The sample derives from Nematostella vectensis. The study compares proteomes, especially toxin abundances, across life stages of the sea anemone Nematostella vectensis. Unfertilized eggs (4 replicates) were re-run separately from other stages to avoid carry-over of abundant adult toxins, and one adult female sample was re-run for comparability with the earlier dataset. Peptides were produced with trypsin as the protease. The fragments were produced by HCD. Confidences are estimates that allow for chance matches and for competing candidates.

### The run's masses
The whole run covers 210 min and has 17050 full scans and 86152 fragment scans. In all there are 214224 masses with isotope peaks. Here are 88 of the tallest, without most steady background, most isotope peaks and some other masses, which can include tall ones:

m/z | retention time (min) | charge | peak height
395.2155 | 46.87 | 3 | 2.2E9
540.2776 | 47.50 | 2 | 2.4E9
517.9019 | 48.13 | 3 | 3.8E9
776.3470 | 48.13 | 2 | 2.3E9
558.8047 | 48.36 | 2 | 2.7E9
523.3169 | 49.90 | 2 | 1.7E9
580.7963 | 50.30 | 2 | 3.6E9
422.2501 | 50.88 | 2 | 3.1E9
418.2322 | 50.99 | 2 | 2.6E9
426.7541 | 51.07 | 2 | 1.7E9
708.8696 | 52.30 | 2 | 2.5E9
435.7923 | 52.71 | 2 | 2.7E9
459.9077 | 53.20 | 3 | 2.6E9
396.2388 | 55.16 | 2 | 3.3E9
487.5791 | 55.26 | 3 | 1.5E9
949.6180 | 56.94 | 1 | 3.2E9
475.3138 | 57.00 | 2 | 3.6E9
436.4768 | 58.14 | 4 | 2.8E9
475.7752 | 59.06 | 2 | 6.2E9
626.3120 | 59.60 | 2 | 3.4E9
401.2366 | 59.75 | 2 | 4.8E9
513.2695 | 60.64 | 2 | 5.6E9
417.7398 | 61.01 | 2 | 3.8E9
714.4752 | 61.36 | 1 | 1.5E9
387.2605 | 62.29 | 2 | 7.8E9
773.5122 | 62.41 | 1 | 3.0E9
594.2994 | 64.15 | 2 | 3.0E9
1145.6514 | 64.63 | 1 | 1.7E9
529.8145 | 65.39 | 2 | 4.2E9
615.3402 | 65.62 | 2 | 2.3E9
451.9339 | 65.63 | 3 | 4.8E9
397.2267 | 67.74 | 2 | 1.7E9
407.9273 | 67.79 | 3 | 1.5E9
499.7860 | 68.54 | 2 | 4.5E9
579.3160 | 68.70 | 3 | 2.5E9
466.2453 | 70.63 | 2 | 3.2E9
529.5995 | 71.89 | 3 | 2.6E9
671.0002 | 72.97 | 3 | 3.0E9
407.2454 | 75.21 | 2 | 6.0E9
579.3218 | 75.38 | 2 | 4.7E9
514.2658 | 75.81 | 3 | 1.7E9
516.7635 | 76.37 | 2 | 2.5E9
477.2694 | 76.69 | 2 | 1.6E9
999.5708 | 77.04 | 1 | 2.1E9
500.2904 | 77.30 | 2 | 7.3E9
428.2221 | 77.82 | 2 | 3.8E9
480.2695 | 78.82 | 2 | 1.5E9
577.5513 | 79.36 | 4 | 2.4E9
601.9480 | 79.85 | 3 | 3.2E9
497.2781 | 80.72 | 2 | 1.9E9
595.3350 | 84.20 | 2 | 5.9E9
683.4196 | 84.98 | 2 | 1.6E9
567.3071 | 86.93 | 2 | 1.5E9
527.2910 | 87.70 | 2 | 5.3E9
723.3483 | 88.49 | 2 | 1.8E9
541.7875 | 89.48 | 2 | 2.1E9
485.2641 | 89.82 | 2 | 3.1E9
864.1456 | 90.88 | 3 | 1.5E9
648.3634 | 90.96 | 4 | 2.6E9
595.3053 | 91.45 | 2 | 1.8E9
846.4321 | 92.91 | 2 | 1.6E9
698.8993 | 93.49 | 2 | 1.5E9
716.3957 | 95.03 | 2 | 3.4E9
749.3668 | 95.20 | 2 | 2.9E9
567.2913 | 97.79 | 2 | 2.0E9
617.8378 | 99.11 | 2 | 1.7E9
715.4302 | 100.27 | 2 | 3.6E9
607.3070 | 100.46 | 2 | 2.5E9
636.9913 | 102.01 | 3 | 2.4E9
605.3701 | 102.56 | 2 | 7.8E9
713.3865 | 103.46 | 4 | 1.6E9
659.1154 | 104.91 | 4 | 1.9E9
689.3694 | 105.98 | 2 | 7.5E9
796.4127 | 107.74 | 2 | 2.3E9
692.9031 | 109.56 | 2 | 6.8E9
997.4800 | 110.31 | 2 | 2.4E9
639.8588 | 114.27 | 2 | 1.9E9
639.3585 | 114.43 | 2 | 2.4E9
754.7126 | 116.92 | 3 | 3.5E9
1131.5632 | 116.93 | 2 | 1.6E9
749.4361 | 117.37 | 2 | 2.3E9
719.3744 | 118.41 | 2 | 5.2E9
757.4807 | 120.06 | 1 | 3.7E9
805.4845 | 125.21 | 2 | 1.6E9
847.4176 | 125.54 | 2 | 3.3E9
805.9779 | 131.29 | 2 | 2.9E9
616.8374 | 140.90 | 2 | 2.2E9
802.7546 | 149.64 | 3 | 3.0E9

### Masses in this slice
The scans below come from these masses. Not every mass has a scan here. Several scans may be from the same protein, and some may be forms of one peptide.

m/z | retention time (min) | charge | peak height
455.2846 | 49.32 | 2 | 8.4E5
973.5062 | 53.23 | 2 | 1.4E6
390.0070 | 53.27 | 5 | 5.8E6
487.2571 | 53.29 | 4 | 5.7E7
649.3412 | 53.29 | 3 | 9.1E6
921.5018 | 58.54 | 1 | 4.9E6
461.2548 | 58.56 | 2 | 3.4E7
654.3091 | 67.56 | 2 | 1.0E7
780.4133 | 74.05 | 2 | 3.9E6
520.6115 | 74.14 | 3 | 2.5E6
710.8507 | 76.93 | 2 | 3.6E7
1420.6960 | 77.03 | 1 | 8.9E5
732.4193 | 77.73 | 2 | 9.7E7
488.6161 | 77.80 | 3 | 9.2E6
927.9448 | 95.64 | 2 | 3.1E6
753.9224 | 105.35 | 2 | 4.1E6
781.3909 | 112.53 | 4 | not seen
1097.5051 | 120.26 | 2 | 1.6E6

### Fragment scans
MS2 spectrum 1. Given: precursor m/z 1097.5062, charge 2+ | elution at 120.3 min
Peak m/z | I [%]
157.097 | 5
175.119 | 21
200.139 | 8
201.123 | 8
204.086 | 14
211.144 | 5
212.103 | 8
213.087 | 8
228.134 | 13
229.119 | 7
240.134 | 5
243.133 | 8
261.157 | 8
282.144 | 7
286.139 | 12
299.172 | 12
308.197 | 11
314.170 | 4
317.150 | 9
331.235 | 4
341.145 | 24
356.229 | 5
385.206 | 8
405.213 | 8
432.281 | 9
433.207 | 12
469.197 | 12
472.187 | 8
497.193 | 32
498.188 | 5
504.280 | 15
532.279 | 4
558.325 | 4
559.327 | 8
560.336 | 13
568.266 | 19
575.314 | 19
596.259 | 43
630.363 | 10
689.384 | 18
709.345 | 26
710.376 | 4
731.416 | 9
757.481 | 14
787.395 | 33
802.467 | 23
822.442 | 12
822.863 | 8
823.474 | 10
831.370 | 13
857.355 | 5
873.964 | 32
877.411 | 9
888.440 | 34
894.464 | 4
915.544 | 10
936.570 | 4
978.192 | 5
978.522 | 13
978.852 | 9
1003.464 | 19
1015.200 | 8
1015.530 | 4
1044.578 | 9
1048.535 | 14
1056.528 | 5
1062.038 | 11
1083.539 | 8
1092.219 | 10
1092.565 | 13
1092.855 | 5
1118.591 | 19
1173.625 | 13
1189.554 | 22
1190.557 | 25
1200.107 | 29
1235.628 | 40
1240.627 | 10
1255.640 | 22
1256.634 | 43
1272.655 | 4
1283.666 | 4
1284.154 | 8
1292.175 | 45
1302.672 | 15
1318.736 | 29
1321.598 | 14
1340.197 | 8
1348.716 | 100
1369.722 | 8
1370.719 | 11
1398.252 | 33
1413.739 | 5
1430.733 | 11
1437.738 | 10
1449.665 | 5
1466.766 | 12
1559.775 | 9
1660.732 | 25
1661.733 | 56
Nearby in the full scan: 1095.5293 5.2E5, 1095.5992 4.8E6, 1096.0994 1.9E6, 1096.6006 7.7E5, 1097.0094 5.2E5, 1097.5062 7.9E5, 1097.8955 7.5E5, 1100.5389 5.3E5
Match: VDLGFPDQMWDTPDAEVTR via the M+2 peak
ID confidence: good, 90%
Labelled peaks:
1661.733 → y14 13C
888.440 → y8
787.395 → y7
1660.732 → y14
1190.557 → b10 13C
1189.554 → b10
175.119 → y1
575.314 → y5
1003.464 → b9
504.280 → y4
385.206 → b4
532.279 → b5

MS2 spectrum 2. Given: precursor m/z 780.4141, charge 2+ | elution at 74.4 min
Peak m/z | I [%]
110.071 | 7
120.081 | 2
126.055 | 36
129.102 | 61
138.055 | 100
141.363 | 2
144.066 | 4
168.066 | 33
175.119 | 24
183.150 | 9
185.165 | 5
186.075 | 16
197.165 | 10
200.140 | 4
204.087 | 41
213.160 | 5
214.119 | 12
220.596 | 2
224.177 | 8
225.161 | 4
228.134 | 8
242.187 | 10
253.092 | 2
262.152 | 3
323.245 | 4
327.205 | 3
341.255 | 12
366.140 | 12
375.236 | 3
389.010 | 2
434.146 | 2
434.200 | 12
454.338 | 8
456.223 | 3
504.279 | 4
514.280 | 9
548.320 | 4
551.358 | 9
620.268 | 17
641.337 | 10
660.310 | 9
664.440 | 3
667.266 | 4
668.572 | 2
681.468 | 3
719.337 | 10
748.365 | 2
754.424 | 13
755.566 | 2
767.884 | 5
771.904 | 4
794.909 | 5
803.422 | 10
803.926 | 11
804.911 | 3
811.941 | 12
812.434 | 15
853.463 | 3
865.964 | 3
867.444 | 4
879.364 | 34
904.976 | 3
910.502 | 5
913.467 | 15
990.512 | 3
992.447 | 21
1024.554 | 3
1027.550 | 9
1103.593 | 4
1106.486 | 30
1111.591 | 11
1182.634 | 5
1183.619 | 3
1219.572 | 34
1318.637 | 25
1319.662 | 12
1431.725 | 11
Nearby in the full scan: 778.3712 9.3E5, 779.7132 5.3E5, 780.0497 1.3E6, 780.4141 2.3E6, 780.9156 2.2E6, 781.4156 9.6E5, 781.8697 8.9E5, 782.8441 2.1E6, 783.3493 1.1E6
Match: KLVLNIC[+57.0215]VGESGDR
ID confidence: firm, 99%
Labelled peaks:
1219.572 → y11
879.364 → y8
1106.486 → y10
1318.637 → y12
175.119 → y1
992.447 → y9
620.268 → y6
434.200 → y4
341.255 → b3
1431.725 → y13
719.337 → y7
242.187 → b2
551.358 → b5-NH3
224.177 → b2-H2O
454.338 → b4
323.245 → b3-H2O
771.904 → prec-NH3(2+)
225.161 → b2-NH3
681.468 → b6
327.205 → VLN internal
664.440 → b6-NH3

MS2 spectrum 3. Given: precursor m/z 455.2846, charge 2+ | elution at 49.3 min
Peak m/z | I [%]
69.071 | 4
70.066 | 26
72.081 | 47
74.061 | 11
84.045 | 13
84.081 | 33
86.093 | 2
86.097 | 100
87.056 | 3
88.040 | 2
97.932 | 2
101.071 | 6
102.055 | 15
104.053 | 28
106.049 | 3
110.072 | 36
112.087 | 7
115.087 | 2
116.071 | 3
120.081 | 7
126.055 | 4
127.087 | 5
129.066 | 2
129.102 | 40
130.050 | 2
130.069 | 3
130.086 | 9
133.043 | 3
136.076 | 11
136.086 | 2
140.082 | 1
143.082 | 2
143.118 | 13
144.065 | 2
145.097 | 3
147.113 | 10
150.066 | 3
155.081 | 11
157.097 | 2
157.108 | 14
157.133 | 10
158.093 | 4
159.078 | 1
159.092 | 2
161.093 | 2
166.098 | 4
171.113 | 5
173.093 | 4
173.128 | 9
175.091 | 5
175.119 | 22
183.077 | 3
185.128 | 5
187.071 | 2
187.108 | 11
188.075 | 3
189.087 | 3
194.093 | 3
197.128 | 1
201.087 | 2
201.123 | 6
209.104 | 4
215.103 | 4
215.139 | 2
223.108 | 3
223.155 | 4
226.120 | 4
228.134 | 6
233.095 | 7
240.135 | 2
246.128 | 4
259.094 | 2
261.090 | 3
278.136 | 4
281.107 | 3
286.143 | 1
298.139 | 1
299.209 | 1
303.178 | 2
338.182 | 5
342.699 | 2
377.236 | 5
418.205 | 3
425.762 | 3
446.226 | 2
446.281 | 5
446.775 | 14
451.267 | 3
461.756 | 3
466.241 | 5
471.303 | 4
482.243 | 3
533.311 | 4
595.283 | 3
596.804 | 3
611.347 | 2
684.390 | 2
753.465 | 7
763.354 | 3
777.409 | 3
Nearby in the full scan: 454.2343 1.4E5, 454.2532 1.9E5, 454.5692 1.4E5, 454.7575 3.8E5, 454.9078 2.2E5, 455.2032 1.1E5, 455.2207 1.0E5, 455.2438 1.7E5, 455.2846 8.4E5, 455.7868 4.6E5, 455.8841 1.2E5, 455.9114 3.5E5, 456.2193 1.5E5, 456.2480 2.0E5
Match: RPPLSLAR
ID confidence: fair, 80%
Labelled peaks:
86.097 → Imm-L/I
70.066 → Imm-P
175.119 → y1
157.108 → y1-H2O
446.775 → prec-NH3(2+)
112.087 → Imm-R-NH3
753.465 → y7
446.281 → y4
377.236 → y7(2+)
158.093 → y1-NH3
533.311 → b5-H2O

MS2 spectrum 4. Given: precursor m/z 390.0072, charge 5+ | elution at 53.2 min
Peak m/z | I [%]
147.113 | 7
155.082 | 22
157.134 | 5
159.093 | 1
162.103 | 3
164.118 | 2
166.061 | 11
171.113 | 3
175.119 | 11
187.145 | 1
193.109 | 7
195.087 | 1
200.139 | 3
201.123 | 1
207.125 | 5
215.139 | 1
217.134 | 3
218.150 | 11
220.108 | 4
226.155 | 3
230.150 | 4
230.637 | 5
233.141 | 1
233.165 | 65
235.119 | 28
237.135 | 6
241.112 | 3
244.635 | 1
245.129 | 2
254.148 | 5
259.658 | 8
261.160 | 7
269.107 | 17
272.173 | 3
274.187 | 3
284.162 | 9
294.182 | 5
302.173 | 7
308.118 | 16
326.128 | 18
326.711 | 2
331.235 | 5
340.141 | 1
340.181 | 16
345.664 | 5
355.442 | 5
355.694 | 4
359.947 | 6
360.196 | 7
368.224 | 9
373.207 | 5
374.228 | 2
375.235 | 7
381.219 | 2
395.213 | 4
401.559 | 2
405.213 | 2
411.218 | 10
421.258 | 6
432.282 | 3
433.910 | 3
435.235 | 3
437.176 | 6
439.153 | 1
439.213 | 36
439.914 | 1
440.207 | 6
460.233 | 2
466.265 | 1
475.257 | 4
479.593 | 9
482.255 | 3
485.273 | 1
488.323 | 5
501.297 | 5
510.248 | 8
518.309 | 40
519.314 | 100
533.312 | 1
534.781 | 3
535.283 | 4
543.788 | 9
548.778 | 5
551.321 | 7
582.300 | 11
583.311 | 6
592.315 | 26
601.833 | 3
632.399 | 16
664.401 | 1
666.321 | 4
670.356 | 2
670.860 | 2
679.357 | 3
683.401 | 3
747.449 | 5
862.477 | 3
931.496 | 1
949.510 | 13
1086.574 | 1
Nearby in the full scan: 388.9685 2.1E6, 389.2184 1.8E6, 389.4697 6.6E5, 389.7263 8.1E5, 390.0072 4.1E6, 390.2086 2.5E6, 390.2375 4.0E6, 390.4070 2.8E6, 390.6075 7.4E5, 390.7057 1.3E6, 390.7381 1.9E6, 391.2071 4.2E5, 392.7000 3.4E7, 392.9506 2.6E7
Match: HMGLAPGVPHSDTKPFVR
ID confidence: firm, 99%
Labelled peaks:
518.309 → y4
439.213 → b4
592.315 → y10(2+)
326.128 → b3
269.107 → b2
308.118 → b3-H2O
949.510 → y8
175.119 → y1
411.218 → a4
479.593 → y13(3+)
543.788 → y9(2+)
259.658 → y4(2+)
510.248 → b5
437.176 → PHSD internal
421.258 → y3
583.311 → y10-H2O(2+)
254.148 → PGV internal
747.449 → y6
666.321 → PHSDTK internal
395.213 → y10(3+)
475.257 → y8(2+)
220.108 → b4(2+)
482.255 → a5
274.187 → y2
862.477 → y7
241.112 → a2
534.781 → y9-H2O(2+)
374.228 → y6(2+)
670.860 → y12(2+) 13C
670.356 → y12(2+)
931.496 → y8-H2O
1086.574 → y9

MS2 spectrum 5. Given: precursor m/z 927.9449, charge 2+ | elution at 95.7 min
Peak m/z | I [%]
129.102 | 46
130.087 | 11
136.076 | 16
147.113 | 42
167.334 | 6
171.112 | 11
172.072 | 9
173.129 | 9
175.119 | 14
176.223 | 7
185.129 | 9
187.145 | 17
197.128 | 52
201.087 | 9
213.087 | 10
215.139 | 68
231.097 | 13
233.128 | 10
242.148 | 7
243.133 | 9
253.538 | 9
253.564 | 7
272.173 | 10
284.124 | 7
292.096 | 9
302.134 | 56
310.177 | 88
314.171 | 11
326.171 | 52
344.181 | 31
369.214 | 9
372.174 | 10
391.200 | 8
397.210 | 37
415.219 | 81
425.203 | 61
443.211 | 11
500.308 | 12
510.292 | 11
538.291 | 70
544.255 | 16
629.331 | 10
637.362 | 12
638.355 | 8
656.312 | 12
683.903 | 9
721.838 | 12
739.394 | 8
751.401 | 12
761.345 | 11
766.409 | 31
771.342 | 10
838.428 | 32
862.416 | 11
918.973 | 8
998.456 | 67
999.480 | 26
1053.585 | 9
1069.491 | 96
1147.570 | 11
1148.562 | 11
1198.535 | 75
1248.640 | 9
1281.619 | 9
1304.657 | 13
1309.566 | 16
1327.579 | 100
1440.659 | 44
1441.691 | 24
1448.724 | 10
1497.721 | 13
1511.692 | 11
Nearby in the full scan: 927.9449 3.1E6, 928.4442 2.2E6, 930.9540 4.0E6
Match: LTEALEEAC[+57.0215]SNVLDYK
ID confidence: firm, 99%
Labelled peaks:
1327.579 → y11
1069.491 → y9
310.177 → y2
415.219 → b4
1198.535 → y10
538.291 → y4
215.139 → b2
998.456 → y8
425.203 → y3
302.134 → TEA internal
326.171 → b3-H2O
197.128 → b2-H2O
129.102 → y1-H2O
1440.659 → y12
147.113 → y1
397.210 → b4-H2O
838.428 → y7
344.181 → b3
187.145 → a2
1309.566 → y11-H2O
136.076 → Imm-Y
231.097 → TE internal
751.401 → y6
637.362 → y5
510.292 → b5-H2O
130.087 → y1-NH3
1511.692 → y13
314.171 → EAL internal
443.211 → EALE internal
213.087 → TE-H2O internal
372.174 → LEE internal
185.129 → AL internal
243.133 → LE internal
201.087 → EA internal
284.124 → TEA-H2O internal

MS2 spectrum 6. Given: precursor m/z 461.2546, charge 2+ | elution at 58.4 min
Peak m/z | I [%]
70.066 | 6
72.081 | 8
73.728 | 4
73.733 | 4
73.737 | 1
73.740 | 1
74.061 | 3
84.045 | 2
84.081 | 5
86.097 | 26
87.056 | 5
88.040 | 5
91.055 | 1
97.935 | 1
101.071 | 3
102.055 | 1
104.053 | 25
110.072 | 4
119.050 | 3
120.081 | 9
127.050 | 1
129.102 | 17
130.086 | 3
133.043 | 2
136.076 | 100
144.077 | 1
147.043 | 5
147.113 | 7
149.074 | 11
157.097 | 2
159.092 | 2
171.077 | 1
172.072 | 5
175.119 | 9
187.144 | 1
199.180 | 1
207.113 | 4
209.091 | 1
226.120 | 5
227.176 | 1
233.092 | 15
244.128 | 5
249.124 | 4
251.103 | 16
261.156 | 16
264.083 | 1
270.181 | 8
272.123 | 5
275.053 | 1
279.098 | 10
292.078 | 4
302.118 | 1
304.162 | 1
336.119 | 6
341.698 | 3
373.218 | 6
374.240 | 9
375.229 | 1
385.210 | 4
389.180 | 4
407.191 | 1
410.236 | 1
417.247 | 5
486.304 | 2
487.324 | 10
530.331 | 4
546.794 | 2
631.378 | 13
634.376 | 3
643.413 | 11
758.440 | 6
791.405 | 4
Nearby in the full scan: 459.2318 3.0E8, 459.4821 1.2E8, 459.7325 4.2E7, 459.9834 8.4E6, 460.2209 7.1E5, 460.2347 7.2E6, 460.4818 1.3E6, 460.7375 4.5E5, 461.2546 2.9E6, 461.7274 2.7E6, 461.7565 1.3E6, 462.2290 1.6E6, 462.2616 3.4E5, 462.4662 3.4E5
Match: YDGVLLNK
ID confidence: firm, 99%
Labelled peaks:
136.076 → Imm-Y
86.097 → Imm-L/I
129.102 → y1-H2O
261.156 → y2
251.103 → a2
643.413 → y6
487.324 → y4
279.098 → b2
374.240 → y3
270.181 → GVL internal
72.081 → Imm-V
147.113 → y1
336.119 → b3
758.440 → y7
88.040 → Imm-D
84.081 → Imm-K-NH3
244.128 → y2-NH3
87.056 → Imm-N
272.123 → DGV internal
385.210 → DGVL internal
130.086 → y1-NH3
157.097 → GV internal
199.180 → LL-CO internal
227.176 → LL internal
Probably mixed in: MC[+57.0215]TLLER [z=2] - y1 175.119, b2 292.078, y2 304.162, y3 417.247, y4 530.331, y5 631.378, y6 791.405

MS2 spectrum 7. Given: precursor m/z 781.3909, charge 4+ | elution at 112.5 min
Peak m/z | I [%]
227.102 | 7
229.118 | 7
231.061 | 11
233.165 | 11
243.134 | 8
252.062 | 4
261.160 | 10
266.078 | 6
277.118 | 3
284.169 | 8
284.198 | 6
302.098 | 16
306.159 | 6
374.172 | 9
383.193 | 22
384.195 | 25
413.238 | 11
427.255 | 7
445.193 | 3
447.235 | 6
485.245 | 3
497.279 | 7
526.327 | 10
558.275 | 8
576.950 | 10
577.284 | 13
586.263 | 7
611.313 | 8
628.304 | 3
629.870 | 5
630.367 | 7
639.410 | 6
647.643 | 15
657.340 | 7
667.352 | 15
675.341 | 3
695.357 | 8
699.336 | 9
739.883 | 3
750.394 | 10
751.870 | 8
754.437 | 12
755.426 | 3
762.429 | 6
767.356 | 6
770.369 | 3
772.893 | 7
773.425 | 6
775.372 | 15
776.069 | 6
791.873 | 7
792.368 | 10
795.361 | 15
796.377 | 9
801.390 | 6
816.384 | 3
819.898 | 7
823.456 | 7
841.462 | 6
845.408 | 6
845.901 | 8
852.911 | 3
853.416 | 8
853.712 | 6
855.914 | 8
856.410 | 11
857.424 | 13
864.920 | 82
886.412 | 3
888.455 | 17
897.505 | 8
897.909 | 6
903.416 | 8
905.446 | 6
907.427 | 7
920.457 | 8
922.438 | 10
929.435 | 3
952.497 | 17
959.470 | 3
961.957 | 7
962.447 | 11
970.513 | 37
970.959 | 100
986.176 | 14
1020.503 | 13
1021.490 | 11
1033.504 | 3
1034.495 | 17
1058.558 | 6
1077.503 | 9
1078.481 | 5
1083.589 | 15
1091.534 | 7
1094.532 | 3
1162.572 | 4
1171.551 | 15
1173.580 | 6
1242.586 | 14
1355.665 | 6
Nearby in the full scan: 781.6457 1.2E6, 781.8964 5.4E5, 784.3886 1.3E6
Match: GALEILDEEIVPDPEFIAHNGSTVEYHK
ID confidence: firm, 99%
Labelled peaks:
970.959 → y17(2+)
864.920 → y15(2+)
1034.495 → y9
1171.551 → y10
647.643 → y17(3+)
1242.586 → y11
577.284 → y10-H2O(2+)
1020.503 → y18(2+)
962.447 → y17-NH3(2+)
856.410 → y15-NH3(2+)
576.950 → y15(3+)
922.438 → y16(2+)
374.172 → PEF internal
699.336 → PDPEFI internal
284.169 → y2
920.457 → y8
903.416 → y8-NH3
558.275 → y4-H2O
751.870 → y13(2+)
855.914 → y15-H2O(2+)
961.957 → y17-H2O(2+)
427.255 → ALEI internal
657.340 → y5-H2O
845.408 → y7-H2O
1355.665 → y12
447.235 → y3
675.341 → y5
816.384 → y14(2+)

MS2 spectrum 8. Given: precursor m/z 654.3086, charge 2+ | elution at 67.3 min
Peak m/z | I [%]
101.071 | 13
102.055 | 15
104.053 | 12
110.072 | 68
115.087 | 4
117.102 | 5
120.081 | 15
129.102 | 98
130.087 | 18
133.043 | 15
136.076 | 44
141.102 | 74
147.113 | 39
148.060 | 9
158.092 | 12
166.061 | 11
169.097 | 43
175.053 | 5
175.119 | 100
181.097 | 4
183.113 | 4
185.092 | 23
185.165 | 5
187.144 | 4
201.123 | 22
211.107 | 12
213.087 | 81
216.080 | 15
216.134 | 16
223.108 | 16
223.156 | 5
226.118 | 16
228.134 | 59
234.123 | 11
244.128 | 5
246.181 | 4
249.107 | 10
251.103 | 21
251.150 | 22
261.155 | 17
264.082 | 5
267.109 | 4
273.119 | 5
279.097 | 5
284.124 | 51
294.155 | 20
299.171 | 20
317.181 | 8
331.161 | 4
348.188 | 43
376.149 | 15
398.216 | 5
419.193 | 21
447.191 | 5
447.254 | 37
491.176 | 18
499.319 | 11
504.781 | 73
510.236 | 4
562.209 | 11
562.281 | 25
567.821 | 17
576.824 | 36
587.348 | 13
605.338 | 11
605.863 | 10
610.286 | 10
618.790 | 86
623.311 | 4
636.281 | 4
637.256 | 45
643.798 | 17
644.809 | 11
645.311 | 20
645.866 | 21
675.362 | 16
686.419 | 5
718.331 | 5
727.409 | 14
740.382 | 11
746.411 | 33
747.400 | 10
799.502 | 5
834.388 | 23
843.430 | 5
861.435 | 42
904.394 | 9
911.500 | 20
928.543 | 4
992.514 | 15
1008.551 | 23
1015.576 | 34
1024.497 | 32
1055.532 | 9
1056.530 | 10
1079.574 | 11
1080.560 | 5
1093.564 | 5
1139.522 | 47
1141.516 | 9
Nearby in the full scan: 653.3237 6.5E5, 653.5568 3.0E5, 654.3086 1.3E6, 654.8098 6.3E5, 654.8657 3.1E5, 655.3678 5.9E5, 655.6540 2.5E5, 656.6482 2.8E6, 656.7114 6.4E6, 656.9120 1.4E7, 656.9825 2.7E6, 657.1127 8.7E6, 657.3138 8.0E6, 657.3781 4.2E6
Match: APDYDALDVSNK
ID confidence: firm, 99%
Labelled peaks:
129.102 → y1-H2O
618.790 → y11(2+)
141.102 → a2
284.124 → b3
1139.522 → y10
136.076 → Imm-Y
348.188 → y3
169.097 → b2
861.435 → y8
147.113 → y1
447.254 → y4
746.411 → y7
1024.497 → y9
562.281 → y5
419.193 → a4
645.311 → prec-H2O(2+)
491.176 → PDYD internal
130.087 → y1-NH3
261.155 → y2
675.362 → y6
376.149 → PDY internal
562.209 → b5
610.286 → y11-NH3(2+)
244.128 → y2-NH3
447.191 → b4
843.430 → y8-H2O
331.161 → y3-NH3

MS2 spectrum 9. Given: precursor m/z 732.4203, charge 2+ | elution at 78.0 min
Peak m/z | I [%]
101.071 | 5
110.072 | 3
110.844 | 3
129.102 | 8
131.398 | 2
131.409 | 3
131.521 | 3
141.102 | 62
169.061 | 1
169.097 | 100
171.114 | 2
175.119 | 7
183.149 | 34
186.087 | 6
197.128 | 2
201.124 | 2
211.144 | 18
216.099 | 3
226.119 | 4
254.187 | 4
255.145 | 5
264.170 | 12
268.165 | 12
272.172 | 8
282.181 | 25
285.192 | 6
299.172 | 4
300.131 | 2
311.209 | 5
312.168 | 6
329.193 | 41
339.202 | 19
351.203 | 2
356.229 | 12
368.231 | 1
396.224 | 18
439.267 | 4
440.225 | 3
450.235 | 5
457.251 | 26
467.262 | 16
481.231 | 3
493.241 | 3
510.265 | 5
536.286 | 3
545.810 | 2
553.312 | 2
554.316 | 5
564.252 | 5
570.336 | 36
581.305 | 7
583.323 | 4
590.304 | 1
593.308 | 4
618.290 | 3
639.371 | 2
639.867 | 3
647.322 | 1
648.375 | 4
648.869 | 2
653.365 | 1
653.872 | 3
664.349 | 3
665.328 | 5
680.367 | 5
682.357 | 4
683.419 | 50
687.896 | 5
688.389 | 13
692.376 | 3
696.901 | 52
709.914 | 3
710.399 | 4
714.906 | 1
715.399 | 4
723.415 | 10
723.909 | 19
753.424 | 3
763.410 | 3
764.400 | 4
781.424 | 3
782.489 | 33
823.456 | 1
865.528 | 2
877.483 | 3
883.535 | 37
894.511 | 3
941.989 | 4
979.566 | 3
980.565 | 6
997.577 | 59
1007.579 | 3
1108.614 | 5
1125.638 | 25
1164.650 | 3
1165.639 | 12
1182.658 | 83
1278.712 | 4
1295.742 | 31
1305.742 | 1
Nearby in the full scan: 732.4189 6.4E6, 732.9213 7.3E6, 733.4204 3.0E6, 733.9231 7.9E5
Match: APLGQNTVLLQGPR
ID confidence: firm, 99%
Labelled peaks:
169.097 → b2
1182.658 → y11
141.102 → a2
997.577 → y9
696.901 → y13(2+)
683.419 → y6
329.193 → y3
883.535 → y8
570.336 → y5
183.149 → PL-CO internal
782.489 → y7
1295.742 → y12
457.251 → y4
1125.638 → y10
282.181 → b3
339.202 → b4
723.909 → prec-NH3(2+)
396.224 → PLGQ internal
211.144 → PL internal
467.262 → b5
688.389 → y13-NH3(2+)
1165.639 → y11-NH3
268.165 → PLG internal
264.170 → b3-H2O
723.415 → prec-H2O(2+)
272.172 → y2
581.305 → b6
175.119 → y1
186.087 → GQ internal
312.168 → y3-NH3
687.896 → y13-H2O(2+)
101.071 → Imm-Q
1108.614 → y10-NH3
510.265 → PLGQN internal
450.235 → b5-NH3
554.316 → y10-H2O(2+)
311.209 → a4
665.328 → b7-NH3
255.145 → y2-NH3
254.187 → a3
682.357 → b7
439.267 → a5
583.323 → y11-NH3(2+)
764.400 → b8-NH3
648.375 → y12(2+)
1278.712 → y12-NH3
299.172 → LGQ internal
781.424 → b8
894.511 → b9
763.410 → b8-H2O
1007.579 → b10
753.424 → a8
440.225 → y4-NH3
639.867 → y12-NH3(2+)
877.483 → b9-NH3
1164.650 → y11-H2O
216.099 → NT internal
979.566 → y9-H2O
300.131 → GQN internal
171.114 → LG internal
553.312 → y5-NH3
201.124 → TV internal
865.528 → y8-H2O
639.371 → y12-H2O(2+)

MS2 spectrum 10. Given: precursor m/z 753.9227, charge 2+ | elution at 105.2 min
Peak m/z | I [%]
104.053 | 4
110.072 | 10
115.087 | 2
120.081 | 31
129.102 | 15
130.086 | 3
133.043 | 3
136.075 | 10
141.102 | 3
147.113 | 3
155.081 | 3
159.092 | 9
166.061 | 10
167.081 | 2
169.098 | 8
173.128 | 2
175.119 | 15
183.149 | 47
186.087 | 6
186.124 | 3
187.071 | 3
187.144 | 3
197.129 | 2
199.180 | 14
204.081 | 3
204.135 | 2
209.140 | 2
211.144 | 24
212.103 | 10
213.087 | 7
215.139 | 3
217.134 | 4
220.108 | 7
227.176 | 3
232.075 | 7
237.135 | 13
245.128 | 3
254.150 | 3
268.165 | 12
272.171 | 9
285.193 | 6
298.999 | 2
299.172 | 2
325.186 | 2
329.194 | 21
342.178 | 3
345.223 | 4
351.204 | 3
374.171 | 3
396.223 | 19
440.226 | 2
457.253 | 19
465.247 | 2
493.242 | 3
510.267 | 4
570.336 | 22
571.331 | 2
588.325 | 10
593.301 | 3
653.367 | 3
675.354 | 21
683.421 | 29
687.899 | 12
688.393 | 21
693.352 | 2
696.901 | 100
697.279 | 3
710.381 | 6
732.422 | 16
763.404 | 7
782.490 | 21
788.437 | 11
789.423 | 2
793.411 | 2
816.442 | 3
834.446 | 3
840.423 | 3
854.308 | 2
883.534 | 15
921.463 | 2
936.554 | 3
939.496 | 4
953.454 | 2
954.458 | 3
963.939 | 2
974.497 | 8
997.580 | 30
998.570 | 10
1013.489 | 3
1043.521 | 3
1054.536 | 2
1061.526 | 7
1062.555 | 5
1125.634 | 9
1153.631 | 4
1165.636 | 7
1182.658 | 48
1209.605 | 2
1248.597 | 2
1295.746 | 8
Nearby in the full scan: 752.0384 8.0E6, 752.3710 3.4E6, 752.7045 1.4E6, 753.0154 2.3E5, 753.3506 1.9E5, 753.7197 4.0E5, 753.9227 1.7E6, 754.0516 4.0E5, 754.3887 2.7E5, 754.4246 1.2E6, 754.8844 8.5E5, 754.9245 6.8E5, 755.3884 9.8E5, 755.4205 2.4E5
Against scan 9, this peptide measures about 43.00 Da heavier. Recurring here: scan 9's y6, y7, y8, y9, y10, y11, y12 and y13(2+). Moved by the same mass: scan 9's b2 to 212.103, b3 to 325.186, b5 to 510.267.
Match: [+43.0058]-APLGQNTVLLQGPR
ID confidence: good, 85%
Labelled peaks:
696.901 → y13(2+)
1182.658 → y11
183.149 → PL-CO internal
997.580 → y9
683.421 → y6
211.144 → PL internal
570.336 → y5
329.194 → y3
782.490 → y7
688.393 → y13-NH3(2+)
396.223 → PLGQ internal
457.253 → y4
883.534 → y8
175.119 → y1
199.180 → LL-CO internal
268.165 → PLG internal
687.899 → y13-H2O(2+)
212.103 → b2
272.171 → y2
1125.634 → y10
1295.746 → y12
1165.636 → y11-NH3
186.087 → GQ internal
510.267 → b5
493.242 → b5-NH3
227.176 → LL internal
155.081 → GP internal
325.186 → b3
299.172 → LGQ internal
440.226 → y4-NH3

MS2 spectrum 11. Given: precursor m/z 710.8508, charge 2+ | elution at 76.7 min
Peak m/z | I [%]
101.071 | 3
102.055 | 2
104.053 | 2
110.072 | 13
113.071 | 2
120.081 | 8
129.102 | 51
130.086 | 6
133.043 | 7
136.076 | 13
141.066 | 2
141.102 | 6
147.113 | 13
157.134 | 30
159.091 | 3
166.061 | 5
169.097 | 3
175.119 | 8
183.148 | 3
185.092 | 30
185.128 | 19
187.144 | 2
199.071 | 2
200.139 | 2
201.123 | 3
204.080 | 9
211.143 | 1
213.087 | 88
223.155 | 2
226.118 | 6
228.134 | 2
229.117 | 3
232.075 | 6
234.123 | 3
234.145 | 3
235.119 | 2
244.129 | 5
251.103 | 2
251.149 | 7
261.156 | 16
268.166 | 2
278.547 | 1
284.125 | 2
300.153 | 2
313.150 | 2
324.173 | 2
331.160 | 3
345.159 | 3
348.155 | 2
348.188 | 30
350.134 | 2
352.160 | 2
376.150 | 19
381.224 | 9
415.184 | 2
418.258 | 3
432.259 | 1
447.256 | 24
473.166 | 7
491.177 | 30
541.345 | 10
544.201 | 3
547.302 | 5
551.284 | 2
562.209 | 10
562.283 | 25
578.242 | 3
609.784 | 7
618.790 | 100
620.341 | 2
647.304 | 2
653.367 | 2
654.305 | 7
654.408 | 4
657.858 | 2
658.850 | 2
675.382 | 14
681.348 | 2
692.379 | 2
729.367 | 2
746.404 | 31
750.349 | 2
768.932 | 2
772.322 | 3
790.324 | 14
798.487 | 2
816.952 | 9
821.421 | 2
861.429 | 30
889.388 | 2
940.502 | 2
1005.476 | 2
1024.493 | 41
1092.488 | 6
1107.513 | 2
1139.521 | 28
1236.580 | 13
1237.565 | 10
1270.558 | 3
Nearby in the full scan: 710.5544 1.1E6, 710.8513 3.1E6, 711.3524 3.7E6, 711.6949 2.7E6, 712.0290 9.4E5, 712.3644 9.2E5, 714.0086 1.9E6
Compared with scan 8, the neutral mass is about 113.08 Da heavier. Recurring here: scan 8's y3, y4, y5, y7, y8, y9, y10 and y11(2+).
Match: LAPDYDALDVSNK
ID confidence: firm, 99%
Labelled peaks:
618.790 → y11(2+)
213.087 → PD internal
129.102 → y1-H2O
1024.493 → y9
746.404 → y7
491.177 → PDYD internal
861.429 → y8
157.134 → a2
185.092 → PD-CO internal
348.188 → y3
1139.521 → y10
562.283 → y5
447.256 → y4
376.150 → PDY internal
185.128 → b2
261.156 → y2
136.076 → Imm-Y
1236.580 → y11
147.113 → y1
654.305 → y12(2+)
609.784 → y11-H2O(2+)
130.086 → y1-NH3
141.102 → AP-CO internal
244.129 → y2-NH3
229.117 → LD internal
201.123 → LD-CO internal
169.097 → AP internal
331.160 → y3-NH3
415.184 → DALD internal
284.125 → APD internal
350.134 → YDA internal
300.153 → DAL internal

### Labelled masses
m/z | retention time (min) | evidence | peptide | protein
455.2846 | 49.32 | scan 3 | RPPLSLAR (uncertain) | Large ribosomal subunit protein uL15/eL18 domain-containing protein (A7RJH9), if the peptide is right
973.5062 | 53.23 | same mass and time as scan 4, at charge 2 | HMGLAPGVPHSDTKPFVR | Large ribosomal subunit protein uL15/eL18 domain-containing protein (A7RJH9)
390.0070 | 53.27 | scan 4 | HMGLAPGVPHSDTKPFVR | Large ribosomal subunit protein uL15/eL18 domain-containing protein (A7RJH9)
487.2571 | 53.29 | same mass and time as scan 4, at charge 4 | HMGLAPGVPHSDTKPFVR | Large ribosomal subunit protein uL15/eL18 domain-containing protein (A7RJH9)
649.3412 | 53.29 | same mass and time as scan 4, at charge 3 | HMGLAPGVPHSDTKPFVR | Large ribosomal subunit protein uL15/eL18 domain-containing protein (A7RJH9)
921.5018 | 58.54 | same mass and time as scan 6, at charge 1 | YDGVLLNK | Large ribosomal subunit protein uL5 (A7SUJ1)
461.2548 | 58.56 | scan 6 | YDGVLLNK | Large ribosomal subunit protein uL5 (A7SUJ1)
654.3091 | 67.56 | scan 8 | APDYDALDVSNK | Large ribosomal subunit protein uL23 N-terminal domain-containing protein (A7RM97)
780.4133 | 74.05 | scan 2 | KLVLNIC[+57.0215]VGESGDR | Large ribosomal subunit protein uL5 (A7SUJ1)
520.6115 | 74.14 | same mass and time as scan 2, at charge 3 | KLVLNIC[+57.0215]VGESGDR | Large ribosomal subunit protein uL5 (A7SUJ1)
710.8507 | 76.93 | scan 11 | LAPDYDALDVSNK | Large ribosomal subunit protein uL23 N-terminal domain-containing protein (A7RM97)
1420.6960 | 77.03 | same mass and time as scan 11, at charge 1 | LAPDYDALDVSNK | Large ribosomal subunit protein uL23 N-terminal domain-containing protein (A7RM97)
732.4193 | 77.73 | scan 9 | APLGQNTVLLQGPR | Large ribosomal subunit protein uL15/eL18 domain-containing protein (A7RJH9)
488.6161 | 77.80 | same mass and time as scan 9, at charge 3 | APLGQNTVLLQGPR | Large ribosomal subunit protein uL15/eL18 domain-containing protein (A7RJH9)
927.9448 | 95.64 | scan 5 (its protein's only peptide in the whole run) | LTEALEEAC[+57.0215]SNVLDYK | DUF3456 domain-containing protein (A7SLC4) (rests on one peptide)
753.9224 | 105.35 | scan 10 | [+43.0058]-APLGQNTVLLQGPR | Large ribosomal subunit protein uL15/eL18 domain-containing protein (A7RJH9)
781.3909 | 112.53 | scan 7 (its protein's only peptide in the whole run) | GALEILDEEIVPDPEFIAHNGSTVEYHK | Aldehyde oxidase/xanthine dehydrogenase a/b hammerhead domain-containing protein (A7RK52) (rests on one peptide)
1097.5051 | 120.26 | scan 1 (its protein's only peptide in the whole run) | VDLGFPDQMWDTPDAEVTR via the M+2 peak | DUF3456 domain-containing protein (A7SLC4) (rests on one peptide)

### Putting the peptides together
- Scans 1 and 5: 2 peptides of DUF3456 domain-containing protein (NEMVEDRAFT_v1g214058, A7SLC4). These scans cover residues 37-52 and 84-102 of its 1339 residues.
- Scans 2 and 6: 2 peptides of Large ribosomal subunit protein uL5 (NEMVEDRAFT_v1g193684, A7SUJ1). These scans cover residues 8-21 and 159-166 of its 166 residues.
- Scans 4, 9 and 10: 2 peptides of Large ribosomal subunit protein uL15/eL18 domain-containing protein (NEMVEDRAFT_v1g236404, A7RJH9). These scans cover residues 130-143 and 151-168 of its 188 residues. Scan 3 may belong here too.
- Scans 8 and 11: 2 peptides of Large ribosomal subunit protein uL23 N-terminal domain-containing protein (NEMVEDRAFT_v1g160446, A7RM97). These scans cover residues 138-150 of its 154 residues.